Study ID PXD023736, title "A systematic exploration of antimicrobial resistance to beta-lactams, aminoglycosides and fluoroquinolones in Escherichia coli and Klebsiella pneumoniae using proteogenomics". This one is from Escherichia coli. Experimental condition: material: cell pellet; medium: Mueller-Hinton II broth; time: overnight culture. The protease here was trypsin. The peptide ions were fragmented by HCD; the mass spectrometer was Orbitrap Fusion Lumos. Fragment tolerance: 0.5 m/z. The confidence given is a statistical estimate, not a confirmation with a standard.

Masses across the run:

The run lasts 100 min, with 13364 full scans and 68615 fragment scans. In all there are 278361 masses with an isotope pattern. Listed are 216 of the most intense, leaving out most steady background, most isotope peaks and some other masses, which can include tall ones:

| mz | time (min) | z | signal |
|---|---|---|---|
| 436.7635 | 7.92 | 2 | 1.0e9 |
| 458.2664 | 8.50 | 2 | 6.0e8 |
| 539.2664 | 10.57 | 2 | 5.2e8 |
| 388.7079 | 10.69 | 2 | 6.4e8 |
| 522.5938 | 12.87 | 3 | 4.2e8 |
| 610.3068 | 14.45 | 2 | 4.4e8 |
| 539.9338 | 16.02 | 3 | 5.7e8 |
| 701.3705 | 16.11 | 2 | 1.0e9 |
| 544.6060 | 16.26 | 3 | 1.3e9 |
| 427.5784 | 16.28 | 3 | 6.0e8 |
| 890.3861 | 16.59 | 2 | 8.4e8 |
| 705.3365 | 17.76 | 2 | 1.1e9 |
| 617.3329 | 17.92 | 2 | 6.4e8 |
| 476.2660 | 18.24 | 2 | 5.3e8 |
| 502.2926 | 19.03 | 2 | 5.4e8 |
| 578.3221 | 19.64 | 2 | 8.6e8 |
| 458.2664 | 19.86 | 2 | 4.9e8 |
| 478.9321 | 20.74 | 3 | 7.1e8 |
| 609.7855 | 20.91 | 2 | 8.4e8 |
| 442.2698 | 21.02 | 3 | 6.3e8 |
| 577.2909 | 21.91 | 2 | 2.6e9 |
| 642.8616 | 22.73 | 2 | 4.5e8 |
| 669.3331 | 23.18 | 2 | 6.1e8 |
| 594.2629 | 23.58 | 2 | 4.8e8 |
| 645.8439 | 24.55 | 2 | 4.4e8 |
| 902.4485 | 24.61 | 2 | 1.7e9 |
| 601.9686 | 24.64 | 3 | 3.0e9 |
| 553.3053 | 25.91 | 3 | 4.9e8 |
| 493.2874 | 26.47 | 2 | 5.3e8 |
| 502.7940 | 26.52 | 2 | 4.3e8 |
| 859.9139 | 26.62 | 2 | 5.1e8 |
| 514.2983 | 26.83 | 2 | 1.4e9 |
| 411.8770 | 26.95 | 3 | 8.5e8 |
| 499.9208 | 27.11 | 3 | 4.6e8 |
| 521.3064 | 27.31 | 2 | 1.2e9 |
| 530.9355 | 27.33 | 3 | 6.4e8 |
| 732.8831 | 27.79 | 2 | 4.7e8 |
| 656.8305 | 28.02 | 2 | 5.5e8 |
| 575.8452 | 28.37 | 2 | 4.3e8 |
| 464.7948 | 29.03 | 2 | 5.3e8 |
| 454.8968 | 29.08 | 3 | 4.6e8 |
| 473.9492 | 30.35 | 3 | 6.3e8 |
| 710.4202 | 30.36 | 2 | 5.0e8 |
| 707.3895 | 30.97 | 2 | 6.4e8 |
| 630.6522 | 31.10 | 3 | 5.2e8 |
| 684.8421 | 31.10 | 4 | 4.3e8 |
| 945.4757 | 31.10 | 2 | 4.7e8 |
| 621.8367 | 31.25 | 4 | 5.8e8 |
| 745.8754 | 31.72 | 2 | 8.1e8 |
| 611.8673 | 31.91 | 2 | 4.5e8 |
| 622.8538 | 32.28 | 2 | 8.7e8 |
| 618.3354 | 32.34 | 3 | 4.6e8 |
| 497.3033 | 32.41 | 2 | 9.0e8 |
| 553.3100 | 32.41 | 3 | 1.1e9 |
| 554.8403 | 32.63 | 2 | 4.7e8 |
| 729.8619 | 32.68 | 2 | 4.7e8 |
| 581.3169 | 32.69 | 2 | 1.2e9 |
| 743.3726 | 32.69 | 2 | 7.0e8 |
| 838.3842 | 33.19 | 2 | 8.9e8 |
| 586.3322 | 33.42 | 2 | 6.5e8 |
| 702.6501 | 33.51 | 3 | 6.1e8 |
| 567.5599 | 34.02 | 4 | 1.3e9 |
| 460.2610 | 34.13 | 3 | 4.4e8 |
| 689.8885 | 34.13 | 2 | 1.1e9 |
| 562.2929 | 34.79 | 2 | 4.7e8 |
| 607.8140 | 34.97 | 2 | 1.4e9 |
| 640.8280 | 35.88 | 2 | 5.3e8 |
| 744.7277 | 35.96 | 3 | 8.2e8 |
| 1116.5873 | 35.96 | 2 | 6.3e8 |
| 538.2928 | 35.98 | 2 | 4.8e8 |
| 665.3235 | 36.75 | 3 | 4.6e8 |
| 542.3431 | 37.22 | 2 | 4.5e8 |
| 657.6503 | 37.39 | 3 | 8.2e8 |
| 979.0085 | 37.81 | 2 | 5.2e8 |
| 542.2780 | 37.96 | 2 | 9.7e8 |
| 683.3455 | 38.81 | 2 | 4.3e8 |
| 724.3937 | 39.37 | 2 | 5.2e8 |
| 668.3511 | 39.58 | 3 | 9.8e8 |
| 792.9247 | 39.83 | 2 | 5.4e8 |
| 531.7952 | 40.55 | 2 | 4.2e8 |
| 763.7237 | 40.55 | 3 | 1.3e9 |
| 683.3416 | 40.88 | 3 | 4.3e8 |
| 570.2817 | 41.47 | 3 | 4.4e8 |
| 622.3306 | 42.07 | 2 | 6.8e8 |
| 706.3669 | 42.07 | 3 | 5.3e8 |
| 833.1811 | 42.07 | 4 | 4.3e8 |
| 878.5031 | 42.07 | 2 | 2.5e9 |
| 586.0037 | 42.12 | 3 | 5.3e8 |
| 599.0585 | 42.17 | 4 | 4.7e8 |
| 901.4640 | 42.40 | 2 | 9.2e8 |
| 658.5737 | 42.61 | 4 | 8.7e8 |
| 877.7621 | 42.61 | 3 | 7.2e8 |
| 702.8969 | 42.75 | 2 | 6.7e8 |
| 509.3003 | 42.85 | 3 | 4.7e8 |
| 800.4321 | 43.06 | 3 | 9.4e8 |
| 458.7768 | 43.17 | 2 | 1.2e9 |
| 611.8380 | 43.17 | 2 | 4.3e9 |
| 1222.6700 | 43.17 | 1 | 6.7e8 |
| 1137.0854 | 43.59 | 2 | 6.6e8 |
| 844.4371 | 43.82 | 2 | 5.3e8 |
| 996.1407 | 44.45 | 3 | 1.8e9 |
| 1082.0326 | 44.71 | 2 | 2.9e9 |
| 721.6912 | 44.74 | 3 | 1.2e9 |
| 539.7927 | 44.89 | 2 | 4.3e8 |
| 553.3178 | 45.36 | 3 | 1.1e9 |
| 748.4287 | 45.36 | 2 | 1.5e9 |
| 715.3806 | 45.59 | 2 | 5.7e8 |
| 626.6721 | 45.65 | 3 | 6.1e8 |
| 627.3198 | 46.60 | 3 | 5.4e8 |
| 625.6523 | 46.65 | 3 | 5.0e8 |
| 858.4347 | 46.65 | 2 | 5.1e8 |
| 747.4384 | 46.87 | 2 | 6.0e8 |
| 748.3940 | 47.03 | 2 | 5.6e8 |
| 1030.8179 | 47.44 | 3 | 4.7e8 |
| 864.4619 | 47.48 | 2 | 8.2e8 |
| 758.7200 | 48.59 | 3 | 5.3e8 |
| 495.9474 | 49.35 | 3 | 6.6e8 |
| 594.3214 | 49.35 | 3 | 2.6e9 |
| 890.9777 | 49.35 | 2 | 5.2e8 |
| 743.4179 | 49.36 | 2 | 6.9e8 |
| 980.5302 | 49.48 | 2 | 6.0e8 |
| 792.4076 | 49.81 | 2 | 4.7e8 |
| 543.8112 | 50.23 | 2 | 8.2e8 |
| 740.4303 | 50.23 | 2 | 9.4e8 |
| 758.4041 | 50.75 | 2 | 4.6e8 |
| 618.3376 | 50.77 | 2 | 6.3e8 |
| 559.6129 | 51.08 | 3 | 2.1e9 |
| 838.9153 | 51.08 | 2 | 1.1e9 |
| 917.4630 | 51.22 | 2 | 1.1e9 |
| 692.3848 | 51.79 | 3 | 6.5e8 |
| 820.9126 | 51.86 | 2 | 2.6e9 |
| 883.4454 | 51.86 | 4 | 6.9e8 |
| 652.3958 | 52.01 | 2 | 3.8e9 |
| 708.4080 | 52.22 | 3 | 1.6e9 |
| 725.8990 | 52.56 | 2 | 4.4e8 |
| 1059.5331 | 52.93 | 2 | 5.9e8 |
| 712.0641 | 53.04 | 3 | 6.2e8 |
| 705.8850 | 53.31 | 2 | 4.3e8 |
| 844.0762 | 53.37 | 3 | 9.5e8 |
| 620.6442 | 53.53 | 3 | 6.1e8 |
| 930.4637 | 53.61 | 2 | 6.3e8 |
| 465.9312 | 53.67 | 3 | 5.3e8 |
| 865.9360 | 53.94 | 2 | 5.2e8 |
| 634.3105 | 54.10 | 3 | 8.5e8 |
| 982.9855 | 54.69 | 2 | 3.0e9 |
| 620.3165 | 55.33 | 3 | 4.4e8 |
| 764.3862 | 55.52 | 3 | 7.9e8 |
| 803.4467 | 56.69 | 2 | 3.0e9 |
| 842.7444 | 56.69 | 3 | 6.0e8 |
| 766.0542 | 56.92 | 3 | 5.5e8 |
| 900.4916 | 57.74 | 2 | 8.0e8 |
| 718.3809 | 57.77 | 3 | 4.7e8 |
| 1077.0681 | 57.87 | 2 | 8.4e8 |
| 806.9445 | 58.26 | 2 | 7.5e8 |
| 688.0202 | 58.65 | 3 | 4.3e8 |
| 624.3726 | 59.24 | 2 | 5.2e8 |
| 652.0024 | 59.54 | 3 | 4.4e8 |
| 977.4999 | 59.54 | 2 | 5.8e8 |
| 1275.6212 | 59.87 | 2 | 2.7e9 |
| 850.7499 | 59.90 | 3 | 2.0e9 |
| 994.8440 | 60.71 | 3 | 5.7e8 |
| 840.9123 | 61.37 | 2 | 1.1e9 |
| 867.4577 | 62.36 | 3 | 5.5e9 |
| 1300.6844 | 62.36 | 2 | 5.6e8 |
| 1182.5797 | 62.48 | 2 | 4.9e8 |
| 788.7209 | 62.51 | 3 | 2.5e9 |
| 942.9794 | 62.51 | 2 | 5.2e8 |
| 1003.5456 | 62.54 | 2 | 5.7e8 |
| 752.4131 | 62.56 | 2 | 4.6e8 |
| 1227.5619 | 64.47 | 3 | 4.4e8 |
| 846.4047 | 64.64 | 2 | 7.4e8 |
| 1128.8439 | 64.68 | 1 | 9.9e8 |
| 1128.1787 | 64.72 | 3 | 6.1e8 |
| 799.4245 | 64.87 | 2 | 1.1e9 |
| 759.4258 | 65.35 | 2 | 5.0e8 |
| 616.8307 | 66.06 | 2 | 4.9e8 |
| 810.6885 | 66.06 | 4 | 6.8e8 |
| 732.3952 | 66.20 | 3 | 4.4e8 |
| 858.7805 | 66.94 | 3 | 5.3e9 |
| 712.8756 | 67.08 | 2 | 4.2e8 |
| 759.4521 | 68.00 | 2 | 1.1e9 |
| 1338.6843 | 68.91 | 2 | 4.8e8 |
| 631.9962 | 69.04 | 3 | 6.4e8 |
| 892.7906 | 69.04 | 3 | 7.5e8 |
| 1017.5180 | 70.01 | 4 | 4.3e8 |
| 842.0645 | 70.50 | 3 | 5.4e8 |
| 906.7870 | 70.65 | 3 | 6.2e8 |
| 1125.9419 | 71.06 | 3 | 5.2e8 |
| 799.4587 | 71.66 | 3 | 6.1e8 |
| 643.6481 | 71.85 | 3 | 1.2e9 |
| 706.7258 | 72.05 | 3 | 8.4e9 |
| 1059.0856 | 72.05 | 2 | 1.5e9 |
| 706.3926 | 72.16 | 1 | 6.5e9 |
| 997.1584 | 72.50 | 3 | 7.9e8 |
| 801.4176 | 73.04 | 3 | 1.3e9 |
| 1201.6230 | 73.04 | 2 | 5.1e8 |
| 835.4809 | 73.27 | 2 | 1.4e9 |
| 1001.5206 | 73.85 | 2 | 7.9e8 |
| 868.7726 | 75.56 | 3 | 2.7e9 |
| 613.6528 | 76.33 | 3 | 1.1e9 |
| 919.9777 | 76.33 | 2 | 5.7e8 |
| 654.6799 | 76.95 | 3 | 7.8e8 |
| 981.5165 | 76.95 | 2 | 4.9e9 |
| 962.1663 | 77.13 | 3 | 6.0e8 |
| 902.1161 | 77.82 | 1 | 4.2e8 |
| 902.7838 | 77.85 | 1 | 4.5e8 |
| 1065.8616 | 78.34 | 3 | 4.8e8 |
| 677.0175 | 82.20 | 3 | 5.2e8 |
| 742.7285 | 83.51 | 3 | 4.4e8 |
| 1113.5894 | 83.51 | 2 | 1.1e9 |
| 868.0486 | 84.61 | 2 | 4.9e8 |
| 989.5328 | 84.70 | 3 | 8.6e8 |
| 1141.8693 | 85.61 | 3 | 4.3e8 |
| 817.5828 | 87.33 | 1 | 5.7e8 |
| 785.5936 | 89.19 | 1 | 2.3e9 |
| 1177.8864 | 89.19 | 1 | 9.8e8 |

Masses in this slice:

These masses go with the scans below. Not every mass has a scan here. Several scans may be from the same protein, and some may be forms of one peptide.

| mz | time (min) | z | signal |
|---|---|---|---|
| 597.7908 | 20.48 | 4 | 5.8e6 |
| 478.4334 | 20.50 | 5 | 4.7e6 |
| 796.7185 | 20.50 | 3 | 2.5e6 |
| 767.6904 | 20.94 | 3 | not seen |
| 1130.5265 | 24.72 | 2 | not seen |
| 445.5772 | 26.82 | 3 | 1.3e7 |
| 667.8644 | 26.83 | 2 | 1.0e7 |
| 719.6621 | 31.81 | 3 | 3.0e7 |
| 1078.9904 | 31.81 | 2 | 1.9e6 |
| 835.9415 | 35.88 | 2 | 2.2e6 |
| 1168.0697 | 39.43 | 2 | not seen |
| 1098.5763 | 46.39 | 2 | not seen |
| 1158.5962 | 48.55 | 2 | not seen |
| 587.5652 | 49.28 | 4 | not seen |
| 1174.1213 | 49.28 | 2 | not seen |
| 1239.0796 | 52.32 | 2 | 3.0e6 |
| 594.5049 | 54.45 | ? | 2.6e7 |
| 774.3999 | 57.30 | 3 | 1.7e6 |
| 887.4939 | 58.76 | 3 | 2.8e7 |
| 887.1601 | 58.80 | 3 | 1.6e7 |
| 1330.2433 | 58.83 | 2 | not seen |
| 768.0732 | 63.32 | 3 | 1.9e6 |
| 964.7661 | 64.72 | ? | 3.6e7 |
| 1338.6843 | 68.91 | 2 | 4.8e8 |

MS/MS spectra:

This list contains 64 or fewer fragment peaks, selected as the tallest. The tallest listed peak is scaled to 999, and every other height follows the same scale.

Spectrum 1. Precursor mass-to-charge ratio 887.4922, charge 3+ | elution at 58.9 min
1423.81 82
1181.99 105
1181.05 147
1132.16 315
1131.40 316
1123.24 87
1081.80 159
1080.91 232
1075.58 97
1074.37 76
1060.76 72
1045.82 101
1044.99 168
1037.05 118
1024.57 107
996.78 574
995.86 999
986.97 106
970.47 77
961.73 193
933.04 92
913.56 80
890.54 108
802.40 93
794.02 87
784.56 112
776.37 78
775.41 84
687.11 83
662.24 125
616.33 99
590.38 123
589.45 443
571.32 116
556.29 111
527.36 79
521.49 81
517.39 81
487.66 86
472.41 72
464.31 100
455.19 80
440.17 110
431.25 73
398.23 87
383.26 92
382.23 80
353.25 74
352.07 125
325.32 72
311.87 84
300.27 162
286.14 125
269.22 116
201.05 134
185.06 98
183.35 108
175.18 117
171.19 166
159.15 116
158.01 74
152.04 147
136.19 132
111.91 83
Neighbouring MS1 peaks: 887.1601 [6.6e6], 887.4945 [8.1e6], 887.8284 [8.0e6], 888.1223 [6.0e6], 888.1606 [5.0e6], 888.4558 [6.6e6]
Likeliest peptide: LGEVTAVPGRPIPVAQLADADALMVR picked at isotope +1 - 80% / LGEVTAVPGRPIPVAQ[+0.9840]LADADALMVR - 10%
Protein: a variant or close relative of Erythronate-4-phosphate dehydrogenase (pdxB, Q8XCR0)
Fragment assignments (top candidate): 171.19 -> b2, 175.18 -> y1, 300.27 -> b3, 382.23 -> b4-NH3, 571.32 -> b6, 589.45 -> y5, 590.38 -> y5 M+1, 687.11 -> y13++, 775.41 -> y7, 784.56 -> b16-H2O++, 890.54 -> y8, 995.86 -> y19++, 1060.76 -> b11-NH3, 1080.91 -> y21++, 1131.40 -> y22++, 1181.05 -> y23++

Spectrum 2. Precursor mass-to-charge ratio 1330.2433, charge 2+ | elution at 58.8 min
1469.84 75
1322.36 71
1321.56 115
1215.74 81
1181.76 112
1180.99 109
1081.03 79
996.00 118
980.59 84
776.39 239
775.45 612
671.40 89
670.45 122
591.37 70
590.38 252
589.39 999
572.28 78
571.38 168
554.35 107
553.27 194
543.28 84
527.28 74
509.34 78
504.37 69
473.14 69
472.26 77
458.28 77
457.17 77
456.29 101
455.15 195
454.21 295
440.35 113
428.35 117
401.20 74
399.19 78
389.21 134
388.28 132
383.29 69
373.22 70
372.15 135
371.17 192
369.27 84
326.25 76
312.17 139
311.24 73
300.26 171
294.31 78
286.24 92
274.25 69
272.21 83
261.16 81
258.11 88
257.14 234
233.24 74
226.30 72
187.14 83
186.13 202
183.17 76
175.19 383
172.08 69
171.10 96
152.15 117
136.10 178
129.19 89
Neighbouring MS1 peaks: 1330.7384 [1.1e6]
Likeliest peptide: LGEVTAVPGRPIPVAQLADADALMVR - 90%
Protein: a variant or close relative of Erythronate-4-phosphate dehydrogenase (pdxB, Q8XCR0)
Fragment assignments: 171.10 -> b2, 175.19 -> y1, 257.14 -> y2-NH3, 272.21 -> a3, 274.25 -> y2, 300.26 -> b3, 388.28 -> y3-NH3, 399.19 -> b4, 472.26 -> a5, 543.28 -> a6, 553.27 -> b6-H2O, 571.38 -> b6, 589.39 -> y5, 590.38 -> y5 M+1, 670.45 -> b7, 775.45 -> y7, 776.39 -> y7 M+1, 980.59 -> b10, 1180.99 -> y23++, 1321.56 -> p-H2O++, 1469.84 -> y14

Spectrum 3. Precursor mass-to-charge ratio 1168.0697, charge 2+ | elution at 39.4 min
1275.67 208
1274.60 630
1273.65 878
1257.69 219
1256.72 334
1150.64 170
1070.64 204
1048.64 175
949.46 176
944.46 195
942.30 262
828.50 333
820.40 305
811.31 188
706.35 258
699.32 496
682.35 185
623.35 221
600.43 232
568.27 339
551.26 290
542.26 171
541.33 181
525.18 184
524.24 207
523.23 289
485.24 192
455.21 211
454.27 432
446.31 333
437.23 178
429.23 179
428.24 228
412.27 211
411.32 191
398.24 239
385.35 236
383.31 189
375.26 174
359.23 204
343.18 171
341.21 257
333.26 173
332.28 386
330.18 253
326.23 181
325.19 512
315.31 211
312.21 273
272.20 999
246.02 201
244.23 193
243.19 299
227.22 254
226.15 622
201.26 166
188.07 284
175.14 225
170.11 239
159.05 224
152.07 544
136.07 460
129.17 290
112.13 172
Likeliest peptide: TGLLSSSAASGVPQM[+15.9949]ENLENKGQ picked at isotope +1 - 85% / something unlisted - 15%
Protein: Argininosuccinate synthase (argG, Q8X9M0)
Fragment assignments: 129.17 -> y1-H2O, 159.05 -> b2, 272.20 -> b3, 315.31 -> y3-NH3, 332.28 -> y3, 385.35 -> b4, 428.24 -> y4-H2O, 446.31 -> y4, 454.27 -> b5-H2O, 541.33 -> b6-H2O, 699.32 -> b8-H2O, 1256.72 -> b14, 1257.69 -> b14 M+1

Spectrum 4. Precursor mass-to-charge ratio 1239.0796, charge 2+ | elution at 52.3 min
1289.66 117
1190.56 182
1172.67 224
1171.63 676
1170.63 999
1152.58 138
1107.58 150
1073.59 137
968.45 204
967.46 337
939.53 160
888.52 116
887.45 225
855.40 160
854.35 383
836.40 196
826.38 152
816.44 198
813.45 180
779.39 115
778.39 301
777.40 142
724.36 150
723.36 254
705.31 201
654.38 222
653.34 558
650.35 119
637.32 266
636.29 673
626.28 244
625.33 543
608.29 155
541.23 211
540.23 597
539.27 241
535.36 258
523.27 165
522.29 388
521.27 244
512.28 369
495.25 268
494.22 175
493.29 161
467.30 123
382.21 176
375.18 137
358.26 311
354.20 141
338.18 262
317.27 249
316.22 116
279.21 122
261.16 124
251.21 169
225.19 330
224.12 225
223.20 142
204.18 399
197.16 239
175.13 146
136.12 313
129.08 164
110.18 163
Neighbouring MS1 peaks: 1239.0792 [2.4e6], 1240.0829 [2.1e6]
Likeliest peptide: WESHIYAGYTVPPYYDSMIGK - 99%
Protein: Biotin carboxylase (accC, P24182)
Fragment assignments: 110.18 -> imm H, 129.08 -> y1-H2O, 136.12 -> imm Y, 204.18 -> y2, 316.22 -> b2, 317.27 -> y3, 375.18 -> a3, 512.28 -> a4, 522.29 -> b4-H2O, 523.27 -> b4-H2O M+1, 535.36 -> y5, 540.23 -> b4, 541.23 -> b4 M+1, 625.33 -> a5, 650.35 -> y6, 653.34 -> b5, 654.38 -> b5 M+1, 813.45 -> y7, 816.44 -> b6, 887.45 -> b7, 888.52 -> b7 M+1, 1073.59 -> y9, 1107.58 -> b9, 1152.58 -> y10-H2O, 1170.63 -> y10, 1171.63 -> y10 M+1, 1190.56 -> b10-H2O, 1289.66 -> b11-H2O

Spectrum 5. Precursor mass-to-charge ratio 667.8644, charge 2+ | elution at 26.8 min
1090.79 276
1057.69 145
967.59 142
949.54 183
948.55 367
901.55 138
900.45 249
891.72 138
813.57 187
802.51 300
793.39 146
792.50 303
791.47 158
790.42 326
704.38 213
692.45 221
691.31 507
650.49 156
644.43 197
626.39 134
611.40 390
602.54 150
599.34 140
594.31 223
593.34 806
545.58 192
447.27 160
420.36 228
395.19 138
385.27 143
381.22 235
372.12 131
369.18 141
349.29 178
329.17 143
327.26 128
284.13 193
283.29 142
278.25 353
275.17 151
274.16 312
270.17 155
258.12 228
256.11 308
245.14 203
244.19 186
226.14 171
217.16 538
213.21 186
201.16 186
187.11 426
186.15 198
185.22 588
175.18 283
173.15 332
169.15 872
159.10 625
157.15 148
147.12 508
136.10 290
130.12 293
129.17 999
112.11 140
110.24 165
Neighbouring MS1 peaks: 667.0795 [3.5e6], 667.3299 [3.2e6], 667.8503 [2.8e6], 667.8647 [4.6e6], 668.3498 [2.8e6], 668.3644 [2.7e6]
Likeliest peptide: LMGDKVSAIAAMK - 99%
Protein: Biotin carboxylase (accC, P24182)
Fragment assignments: 129.17 -> y1-H2O, 147.12 -> y1, 217.16 -> a2, 245.14 -> b2, 274.16 -> a3, 278.25 -> y2, 284.13 -> b3-H2O, 349.29 -> y3, 420.36 -> y4, 611.40 -> y12++, 626.39 -> b6-H2O, 644.43 -> b6, 691.31 -> y7, 692.45 -> y7 M+1, 790.42 -> y8, 791.47 -> y8 M+1, 802.51 -> b8, 1057.69 -> b11, 1090.79 -> y11

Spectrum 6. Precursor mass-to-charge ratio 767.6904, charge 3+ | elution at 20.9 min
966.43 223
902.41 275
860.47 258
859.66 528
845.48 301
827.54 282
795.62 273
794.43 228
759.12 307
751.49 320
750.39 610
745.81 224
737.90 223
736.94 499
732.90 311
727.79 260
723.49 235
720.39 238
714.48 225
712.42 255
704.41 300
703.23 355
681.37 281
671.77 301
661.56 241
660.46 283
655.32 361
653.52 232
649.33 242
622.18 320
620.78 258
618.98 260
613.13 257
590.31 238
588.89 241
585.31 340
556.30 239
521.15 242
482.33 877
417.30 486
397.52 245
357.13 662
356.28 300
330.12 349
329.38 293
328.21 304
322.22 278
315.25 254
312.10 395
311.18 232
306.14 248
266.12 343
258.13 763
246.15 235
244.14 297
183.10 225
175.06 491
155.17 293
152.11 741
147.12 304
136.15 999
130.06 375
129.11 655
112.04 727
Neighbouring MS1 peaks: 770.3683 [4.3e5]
Likeliest peptide: KAGVPC[+57.0215]VPGSDGPLGDDM[+15.9949]DKNR - 90%
Protein: Biotin carboxylase (accC, P24182)
Fragment assignments: 129.11 -> b3++, 175.06 -> y1, 183.10 -> b2-NH3, 356.28 -> b4, 417.30 -> y3, 588.89 -> y10++, 613.13 -> b6, 671.77 -> b20+++, 712.42 -> b7, 794.43 -> y6, 795.62 -> y15++, 966.43 -> y8

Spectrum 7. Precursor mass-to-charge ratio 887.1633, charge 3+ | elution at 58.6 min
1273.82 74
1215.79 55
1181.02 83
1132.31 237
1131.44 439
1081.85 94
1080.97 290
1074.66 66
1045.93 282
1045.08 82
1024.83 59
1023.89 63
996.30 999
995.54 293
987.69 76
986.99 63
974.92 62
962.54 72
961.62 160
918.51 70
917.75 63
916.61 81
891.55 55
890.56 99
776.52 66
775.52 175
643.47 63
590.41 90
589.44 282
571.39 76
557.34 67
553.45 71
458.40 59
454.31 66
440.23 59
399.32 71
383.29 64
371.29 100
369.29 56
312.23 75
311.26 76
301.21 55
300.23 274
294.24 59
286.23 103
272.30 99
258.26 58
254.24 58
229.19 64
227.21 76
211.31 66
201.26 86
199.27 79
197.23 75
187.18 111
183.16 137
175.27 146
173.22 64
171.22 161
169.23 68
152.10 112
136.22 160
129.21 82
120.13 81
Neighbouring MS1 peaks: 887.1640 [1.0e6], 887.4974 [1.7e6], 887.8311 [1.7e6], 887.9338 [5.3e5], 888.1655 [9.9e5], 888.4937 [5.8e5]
The same neutral mass as scan 2, in a different charge state and at about the same time. The peaks in common include that scan's b2, b3, b4, y1, y5, y7 and y23++.
Likeliest peptide: LGEVTAVPGRPIPVAQLADADALMVR - 99%
Protein: a variant or close relative of Erythronate-4-phosphate dehydrogenase (pdxB, Q8XCR0)
Fragment assignments: 171.22 -> b2, 175.27 -> y1, 272.30 -> a3, 286.23 -> b6++ or y5-H2O++, 300.23 -> b3, 371.29 -> a4, 399.32 -> b4, 553.45 -> b6-H2O, 589.44 -> y5, 590.41 -> y5 M+1, 775.52 -> y7, 776.52 -> y7 M+1, 890.56 -> y8, 891.55 -> y8 M+1, 918.51 -> y17++, 961.62 -> y9, 995.54 -> y19++, 1045.08 -> y20++, 1074.66 -> y10, 1080.97 -> y21++, 1131.44 -> y22++, 1181.02 -> y23++

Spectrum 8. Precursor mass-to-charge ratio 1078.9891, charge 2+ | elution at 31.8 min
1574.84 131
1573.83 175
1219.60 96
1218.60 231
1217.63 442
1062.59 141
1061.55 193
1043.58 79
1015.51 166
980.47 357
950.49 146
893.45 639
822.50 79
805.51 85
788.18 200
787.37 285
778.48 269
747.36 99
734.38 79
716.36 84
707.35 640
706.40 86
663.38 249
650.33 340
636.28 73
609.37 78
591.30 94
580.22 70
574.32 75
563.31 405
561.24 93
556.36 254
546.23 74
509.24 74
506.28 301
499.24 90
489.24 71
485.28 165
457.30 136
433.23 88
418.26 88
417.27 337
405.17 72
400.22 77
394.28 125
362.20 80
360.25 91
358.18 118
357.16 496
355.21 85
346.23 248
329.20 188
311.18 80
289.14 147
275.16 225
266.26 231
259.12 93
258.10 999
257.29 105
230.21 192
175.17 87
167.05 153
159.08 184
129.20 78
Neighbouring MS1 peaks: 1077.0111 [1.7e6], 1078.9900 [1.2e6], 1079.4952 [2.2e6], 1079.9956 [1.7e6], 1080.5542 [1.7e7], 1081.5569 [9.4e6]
Likeliest peptide: AGVPC[+57.0215]VPGSDGPLGDDMDKNR - 99%
Protein: Biotin carboxylase (accC, P24182)
Fragment assignments: 129.20 -> b2, 175.17 -> y1, 289.14 -> y2, 400.22 -> y3-NH3, 417.27 -> y3, 418.26 -> y3 M+1, 457.30 -> a5, 485.28 -> b5, 556.36 -> a6, 609.37 -> y11++, 663.38 -> y5 or b7-H2O, 778.48 -> y6, 787.37 -> y15++, 893.45 -> y7, 950.49 -> y8, 1043.58 -> y20++, 1217.63 -> y11, 1218.60 -> y11 M+1, 1573.83 -> y15, 1574.84 -> y15 M+1

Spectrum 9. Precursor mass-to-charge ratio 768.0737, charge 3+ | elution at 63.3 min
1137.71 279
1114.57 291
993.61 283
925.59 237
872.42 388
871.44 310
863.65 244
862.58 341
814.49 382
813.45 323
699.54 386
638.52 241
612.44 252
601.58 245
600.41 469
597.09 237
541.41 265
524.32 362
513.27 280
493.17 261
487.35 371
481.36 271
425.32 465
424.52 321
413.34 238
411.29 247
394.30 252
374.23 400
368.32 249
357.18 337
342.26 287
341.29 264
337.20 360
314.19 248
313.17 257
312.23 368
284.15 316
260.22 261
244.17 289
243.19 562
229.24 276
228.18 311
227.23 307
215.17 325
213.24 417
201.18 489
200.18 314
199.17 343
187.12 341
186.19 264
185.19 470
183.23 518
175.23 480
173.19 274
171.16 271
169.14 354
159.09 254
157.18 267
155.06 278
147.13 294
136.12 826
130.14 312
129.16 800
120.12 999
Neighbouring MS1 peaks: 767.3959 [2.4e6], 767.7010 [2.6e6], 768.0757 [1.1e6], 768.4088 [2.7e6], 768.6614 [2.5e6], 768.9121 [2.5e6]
Likeliest peptide: GGQVTYHGPGQQVMYVLLNLK - 98%
Protein: Octanoyltransferase (lipB, P60721)
Fragment assignments: 129.16 -> y1-H2O, 136.12 -> imm Y, 147.13 -> y1, 215.17 -> a3, 243.19 -> b3, 260.22 -> y2, 342.26 -> b4, 374.23 -> y3, 487.35 -> y4, 600.41 -> y5, 601.58 -> y5 M+1, 699.54 -> y6, 862.58 -> y7, 863.65 -> y7 M+1, 993.61 -> y8, 1114.57 -> y20-NH3++ or y20-H2O++

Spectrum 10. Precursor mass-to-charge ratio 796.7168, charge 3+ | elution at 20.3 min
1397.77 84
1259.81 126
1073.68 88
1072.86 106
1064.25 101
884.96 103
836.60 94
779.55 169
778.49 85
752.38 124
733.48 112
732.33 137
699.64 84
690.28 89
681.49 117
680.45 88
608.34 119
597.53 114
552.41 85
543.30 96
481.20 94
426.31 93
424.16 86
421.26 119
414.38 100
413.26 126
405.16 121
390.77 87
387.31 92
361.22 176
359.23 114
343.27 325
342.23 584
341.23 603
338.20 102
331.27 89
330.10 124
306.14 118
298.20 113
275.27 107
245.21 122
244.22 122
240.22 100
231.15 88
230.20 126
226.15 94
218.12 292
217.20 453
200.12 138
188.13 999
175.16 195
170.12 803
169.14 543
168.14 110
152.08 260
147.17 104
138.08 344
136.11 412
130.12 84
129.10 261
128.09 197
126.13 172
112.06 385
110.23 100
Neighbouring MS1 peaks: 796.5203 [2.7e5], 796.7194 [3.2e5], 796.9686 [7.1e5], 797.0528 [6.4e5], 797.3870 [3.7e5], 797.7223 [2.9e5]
Likeliest peptide: IMNDENFQHGGTNIHYLEKK - 90%
Protein: Biotin carboxylase (accC, P24182)
Fragment assignments: 110.23 -> imm H, 129.10 -> y1-H2O, 136.11 -> imm Y, 138.08 -> y2++, 147.17 -> y1, 217.20 -> a2, 275.27 -> y2, 359.23 -> b3, 387.31 -> y3-NH3, 680.45 -> y5, 836.60 -> y14++, 1072.86 -> y18++, 1259.81 -> y11

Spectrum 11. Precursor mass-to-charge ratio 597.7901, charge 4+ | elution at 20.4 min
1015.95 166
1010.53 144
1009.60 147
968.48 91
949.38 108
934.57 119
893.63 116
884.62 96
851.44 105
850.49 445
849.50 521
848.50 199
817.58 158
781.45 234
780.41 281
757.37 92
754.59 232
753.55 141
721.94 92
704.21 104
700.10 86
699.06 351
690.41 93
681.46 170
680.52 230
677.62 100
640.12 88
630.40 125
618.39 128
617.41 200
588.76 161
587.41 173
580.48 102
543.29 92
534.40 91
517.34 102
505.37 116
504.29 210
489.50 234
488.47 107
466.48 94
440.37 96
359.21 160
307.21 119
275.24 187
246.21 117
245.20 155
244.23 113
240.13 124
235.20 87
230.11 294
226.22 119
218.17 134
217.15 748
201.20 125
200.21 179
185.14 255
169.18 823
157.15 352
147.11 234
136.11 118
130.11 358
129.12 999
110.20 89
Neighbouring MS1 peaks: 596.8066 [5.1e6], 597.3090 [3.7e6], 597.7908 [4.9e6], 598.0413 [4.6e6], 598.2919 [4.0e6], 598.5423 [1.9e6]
The same neutral mass as scan 10, at another charge and at about the same time. Shared peaks include scan 10's b3, y1, y2 and y5.
Likeliest peptide: IMNDENFQHGGTNIHYLEKK - 99%
Protein: Biotin carboxylase (accC, P24182)
Fragment assignments: 110.20 -> imm H, 129.12 -> y1-H2O, 136.11 -> imm Y, 147.11 -> y1, 217.15 -> a2, 245.20 -> b2, 275.24 -> y2, 359.21 -> b3, 517.34 -> y4, 630.40 -> y11++, 677.62 -> y17+++, 680.52 -> y5, 699.06 -> y12++, 817.58 -> y6, 893.63 -> y15++

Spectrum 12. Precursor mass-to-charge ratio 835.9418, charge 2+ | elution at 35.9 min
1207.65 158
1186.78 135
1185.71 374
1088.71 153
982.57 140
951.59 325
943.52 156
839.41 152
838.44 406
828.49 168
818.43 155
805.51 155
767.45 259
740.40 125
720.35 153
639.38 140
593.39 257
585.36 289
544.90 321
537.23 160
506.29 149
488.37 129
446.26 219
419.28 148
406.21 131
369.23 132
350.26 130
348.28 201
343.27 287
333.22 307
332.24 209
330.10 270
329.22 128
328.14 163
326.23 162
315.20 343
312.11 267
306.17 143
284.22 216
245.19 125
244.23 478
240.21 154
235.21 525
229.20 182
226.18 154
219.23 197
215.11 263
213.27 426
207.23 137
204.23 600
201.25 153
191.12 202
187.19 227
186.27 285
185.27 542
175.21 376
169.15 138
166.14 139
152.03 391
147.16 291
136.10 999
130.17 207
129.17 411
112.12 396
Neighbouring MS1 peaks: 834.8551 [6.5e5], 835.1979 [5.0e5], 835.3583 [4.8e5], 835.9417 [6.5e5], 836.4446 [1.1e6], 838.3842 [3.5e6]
Likeliest peptide: VDIGTPHIAGYTLEGK - 99%
Protein: Erythronate-4-phosphate dehydrogenase (pdxB, Q8XCR0)
Fragment assignments: 129.17 -> y1-H2O, 136.10 -> imm Y, 147.16 -> y1, 204.23 -> y2, 215.11 -> b2, 315.20 -> y3-H2O, 328.14 -> b3, 333.22 -> y3, 446.26 -> y4, 544.90 -> y10++, 593.39 -> y11++, 720.35 -> b7, 767.45 -> y7, 805.51 -> a8, 838.44 -> y8, 839.41 -> y8 M+1, 943.52 -> b10-H2O, 951.59 -> y9, 1088.71 -> y10, 1185.71 -> y11, 1186.78 -> y11 M+1, 1207.65 -> b12-H2O

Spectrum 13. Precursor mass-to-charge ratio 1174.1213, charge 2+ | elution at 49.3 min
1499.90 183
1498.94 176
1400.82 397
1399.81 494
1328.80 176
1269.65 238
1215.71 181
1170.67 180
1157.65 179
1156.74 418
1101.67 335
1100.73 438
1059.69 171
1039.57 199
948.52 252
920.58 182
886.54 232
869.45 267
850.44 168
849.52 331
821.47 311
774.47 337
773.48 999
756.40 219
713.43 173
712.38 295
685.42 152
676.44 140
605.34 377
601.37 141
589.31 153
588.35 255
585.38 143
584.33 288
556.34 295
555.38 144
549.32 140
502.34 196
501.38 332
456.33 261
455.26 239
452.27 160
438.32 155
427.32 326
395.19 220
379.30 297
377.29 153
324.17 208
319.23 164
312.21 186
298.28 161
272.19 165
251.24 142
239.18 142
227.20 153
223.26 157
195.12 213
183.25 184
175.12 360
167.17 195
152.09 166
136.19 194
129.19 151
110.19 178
Likeliest peptide: FIGHEQHVALDTLLPAPEFGR - 90%
Protein: Erythronate-4-phosphate dehydrogenase (pdxB, Q8XCR0)
Fragment assignments: 110.19 -> imm H, 175.12 -> y1, 379.30 -> y3, 427.32 -> a4, 455.26 -> b4, 556.34 -> a5, 584.33 -> b5, 585.38 -> b5 M+1, 588.35 -> y5-NH3, 605.34 -> y5, 676.44 -> y6, 712.38 -> b6, 713.43 -> b6 M+1, 756.40 -> y7-NH3, 773.48 -> y7, 774.47 -> y7 M+1, 821.47 -> a7, 849.52 -> b7, 850.44 -> b7 M+1, 869.45 -> y8-NH3, 886.54 -> y8, 920.58 -> a8 or b17++, 948.52 -> b8, 1100.73 -> y10, 1101.67 -> y10 M+1, 1215.71 -> y11, 1328.80 -> y12, 1399.81 -> y13, 1400.82 -> y13 M+1, 1498.94 -> y14, 1499.90 -> y14 M+1

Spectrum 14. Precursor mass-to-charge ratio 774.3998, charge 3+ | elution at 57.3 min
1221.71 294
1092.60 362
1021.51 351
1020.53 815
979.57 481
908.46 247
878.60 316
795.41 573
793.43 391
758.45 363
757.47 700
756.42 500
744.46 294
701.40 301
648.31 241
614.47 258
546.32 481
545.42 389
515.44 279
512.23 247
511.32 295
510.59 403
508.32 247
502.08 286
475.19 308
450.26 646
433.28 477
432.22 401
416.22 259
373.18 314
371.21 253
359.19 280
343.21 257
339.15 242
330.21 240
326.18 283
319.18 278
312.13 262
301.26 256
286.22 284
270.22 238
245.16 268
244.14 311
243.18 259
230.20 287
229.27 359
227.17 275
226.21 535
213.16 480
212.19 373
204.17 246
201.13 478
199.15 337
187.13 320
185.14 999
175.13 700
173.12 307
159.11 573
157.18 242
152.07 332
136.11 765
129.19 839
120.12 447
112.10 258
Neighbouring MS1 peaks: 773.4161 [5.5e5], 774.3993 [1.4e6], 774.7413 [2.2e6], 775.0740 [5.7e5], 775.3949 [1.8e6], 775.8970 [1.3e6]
Likeliest peptide: not identified

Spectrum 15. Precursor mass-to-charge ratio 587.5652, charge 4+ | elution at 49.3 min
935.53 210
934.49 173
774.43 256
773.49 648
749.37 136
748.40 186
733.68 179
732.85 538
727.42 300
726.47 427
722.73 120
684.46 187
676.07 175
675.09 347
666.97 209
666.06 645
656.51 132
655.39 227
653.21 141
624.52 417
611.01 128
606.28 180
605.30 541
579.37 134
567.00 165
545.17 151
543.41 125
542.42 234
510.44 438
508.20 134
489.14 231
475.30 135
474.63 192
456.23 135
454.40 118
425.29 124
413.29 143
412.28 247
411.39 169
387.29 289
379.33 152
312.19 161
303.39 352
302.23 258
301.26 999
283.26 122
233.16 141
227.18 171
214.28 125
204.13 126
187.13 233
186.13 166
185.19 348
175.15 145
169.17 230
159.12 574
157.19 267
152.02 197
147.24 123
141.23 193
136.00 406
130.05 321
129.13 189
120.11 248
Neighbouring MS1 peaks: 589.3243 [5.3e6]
Same neutral mass as scan 13, at another charge and at about the same time. The peaks in common include scan 13's y1, y3, y5 and y7.
Likeliest peptide: FIGHEQHVALDTLLPAPEFGR - 90%
Protein: Erythronate-4-phosphate dehydrogenase (pdxB, Q8XCR0)
Fragment assignments: 120.11 -> imm F, 157.19 -> y1-H2O, 175.15 -> y1, 233.16 -> a2, 303.39 -> y5++, 379.33 -> y3, 387.29 -> y7++, 425.29 -> b7++, 508.20 -> y4, 510.44 -> b9++, 567.00 -> b10++, 605.30 -> y5, 606.28 -> y5 M+1, 624.52 -> b11++, 666.06 -> b12-H2O++, 675.09 -> b12++, 773.49 -> y7, 774.43 -> y7 M+1

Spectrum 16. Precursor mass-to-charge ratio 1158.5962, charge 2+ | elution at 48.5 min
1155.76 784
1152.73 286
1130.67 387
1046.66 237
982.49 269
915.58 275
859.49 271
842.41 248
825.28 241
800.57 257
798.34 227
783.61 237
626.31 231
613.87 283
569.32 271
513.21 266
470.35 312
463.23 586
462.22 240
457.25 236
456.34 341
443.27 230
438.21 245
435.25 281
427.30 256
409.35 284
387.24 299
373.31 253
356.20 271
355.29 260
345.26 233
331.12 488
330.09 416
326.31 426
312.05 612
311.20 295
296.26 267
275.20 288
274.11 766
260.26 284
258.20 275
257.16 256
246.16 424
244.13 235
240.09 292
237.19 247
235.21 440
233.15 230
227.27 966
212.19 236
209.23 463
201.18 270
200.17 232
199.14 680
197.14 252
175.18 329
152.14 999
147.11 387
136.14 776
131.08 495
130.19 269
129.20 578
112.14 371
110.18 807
Likeliest peptide: not identified

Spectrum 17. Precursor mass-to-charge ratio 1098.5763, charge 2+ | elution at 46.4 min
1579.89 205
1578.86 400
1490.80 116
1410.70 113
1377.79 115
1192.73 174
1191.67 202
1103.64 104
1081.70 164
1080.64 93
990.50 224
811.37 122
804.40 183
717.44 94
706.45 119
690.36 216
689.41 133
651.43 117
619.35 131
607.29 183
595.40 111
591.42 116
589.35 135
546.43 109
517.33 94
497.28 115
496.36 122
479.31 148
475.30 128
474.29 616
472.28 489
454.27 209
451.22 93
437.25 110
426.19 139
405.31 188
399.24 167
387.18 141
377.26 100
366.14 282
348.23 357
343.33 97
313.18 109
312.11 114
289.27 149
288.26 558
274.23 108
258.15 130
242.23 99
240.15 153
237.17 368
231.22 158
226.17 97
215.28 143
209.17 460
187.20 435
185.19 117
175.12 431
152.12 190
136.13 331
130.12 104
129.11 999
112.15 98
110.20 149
Likeliest peptide: HVEIQVLADGQGNAIYLAER - 99%
Protein: Biotin carboxylase (accC, P24182)
Fragment assignments: 136.13 -> imm Y, 175.12 -> y1, 209.17 -> a2, 237.17 -> b2, 348.23 -> b3-H2O, 366.14 -> b3, 451.22 -> a4, 479.31 -> b4, 589.35 -> b5-H2O, 607.29 -> b5, 651.43 -> y5, 689.41 -> b6-NH3, 706.45 -> b6, 1191.67 -> y11, 1192.73 -> y11 M+1, 1377.79 -> y13, 1490.80 -> y14

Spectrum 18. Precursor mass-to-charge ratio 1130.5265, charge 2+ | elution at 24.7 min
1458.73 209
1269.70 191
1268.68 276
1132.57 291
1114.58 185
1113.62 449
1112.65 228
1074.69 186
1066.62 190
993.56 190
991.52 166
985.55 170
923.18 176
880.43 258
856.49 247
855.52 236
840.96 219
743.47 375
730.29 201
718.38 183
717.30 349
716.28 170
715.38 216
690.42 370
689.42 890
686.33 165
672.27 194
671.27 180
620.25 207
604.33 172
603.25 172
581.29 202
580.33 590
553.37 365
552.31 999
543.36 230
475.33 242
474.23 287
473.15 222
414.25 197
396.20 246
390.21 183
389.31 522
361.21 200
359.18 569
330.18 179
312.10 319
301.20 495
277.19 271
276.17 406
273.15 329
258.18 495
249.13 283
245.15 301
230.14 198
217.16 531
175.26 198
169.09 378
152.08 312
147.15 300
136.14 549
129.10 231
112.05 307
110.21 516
Compared with scan 10, the neutral mass is about 128.09 Da lighter. The peaks in common include scan 10's b3 and y1. Shifted by that mass: scan 10's y5 to 552.31 (y4 here).
Likeliest peptide: IMNDENFQHGGTNIHYLEK - 99%
Protein: Biotin carboxylase (accC, P24182)
Fragment assignments: 110.21 -> imm H, 129.10 -> y1-H2O, 136.14 -> imm Y, 147.15 -> y1, 217.16 -> a2, 245.15 -> b2, 258.18 -> y2-H2O, 276.17 -> y2, 359.18 -> b3, 389.31 -> y3, 390.21 -> y3 M+1, 474.23 -> b4, 552.31 -> y4, 553.37 -> y4 M+1, 603.25 -> b5, 671.27 -> y5-H2O, 672.27 -> y5-NH3, 689.42 -> y5, 690.42 -> y5 M+1, 717.30 -> b6, 718.38 -> b6 M+1, 1074.69 -> y9, 1268.68 -> y11, 1269.70 -> y11 M+1, 1458.73 -> b13

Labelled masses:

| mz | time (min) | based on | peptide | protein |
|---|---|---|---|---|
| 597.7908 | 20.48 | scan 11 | IMNDENFQHGGTNIHYLEKK | accC |
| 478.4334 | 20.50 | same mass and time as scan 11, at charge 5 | IMNDENFQHGGTNIHYLEKK | accC |
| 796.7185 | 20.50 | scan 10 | IMNDENFQHGGTNIHYLEKK | accC |
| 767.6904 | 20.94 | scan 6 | KAGVPC[+57.0215]VPGSDGPLGDDM[+15.9949]DKNR | accC |
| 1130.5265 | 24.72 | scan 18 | IMNDENFQHGGTNIHYLEK | accC |
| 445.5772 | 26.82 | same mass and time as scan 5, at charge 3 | LMGDKVSAIAAMK | accC |
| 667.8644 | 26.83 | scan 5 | LMGDKVSAIAAMK | accC |
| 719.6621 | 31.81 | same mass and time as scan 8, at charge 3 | AGVPC[+57.0215]VPGSDGPLGDDMDKNR | accC |
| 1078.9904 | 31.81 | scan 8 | AGVPC[+57.0215]VPGSDGPLGDDMDKNR | accC |
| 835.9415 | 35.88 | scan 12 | VDIGTPHIAGYTLEGK | pdxB |
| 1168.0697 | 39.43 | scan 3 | TGLLSSSAASGVPQM[+15.9949]ENLENKGQ picked at isotope +1 | argG |
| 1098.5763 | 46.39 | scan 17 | HVEIQVLADGQGNAIYLAER | accC |
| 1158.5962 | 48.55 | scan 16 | not assigned | - |
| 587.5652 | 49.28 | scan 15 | FIGHEQHVALDTLLPAPEFGR | pdxB |
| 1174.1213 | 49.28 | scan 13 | FIGHEQHVALDTLLPAPEFGR | pdxB |
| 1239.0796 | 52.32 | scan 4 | WESHIYAGYTVPPYYDSMIGK | accC |
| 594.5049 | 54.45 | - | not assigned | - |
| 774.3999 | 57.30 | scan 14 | not assigned | - |
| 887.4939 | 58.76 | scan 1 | LGEVTAVPGRPIPVAQLADADALMVR picked at isotope +1 (modification uncertain) | a variant or close relative of pdxB |
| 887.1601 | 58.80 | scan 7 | LGEVTAVPGRPIPVAQLADADALMVR | a variant or close relative of pdxB |
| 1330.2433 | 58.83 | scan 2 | LGEVTAVPGRPIPVAQLADADALMVR | a variant or close relative of pdxB |
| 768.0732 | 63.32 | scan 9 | GGQVTYHGPGQQVMYVLLNLK | lipB |
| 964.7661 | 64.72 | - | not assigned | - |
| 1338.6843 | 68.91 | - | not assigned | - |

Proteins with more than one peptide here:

- Scans 1, 2, 7, 12, 13 and 15: 3 peptides of Erythronate-4-phosphate dehydrogenase (pdxB, Q8XCR0) or of its close relatives.
- Scans 4, 5, 6, 8, 10, 11, 17 and 18: 7 peptides of Biotin carboxylase (accC, P24182). These scans cover residues 112-146, 209-228, 367-387 and 424-443 of its 449 residues.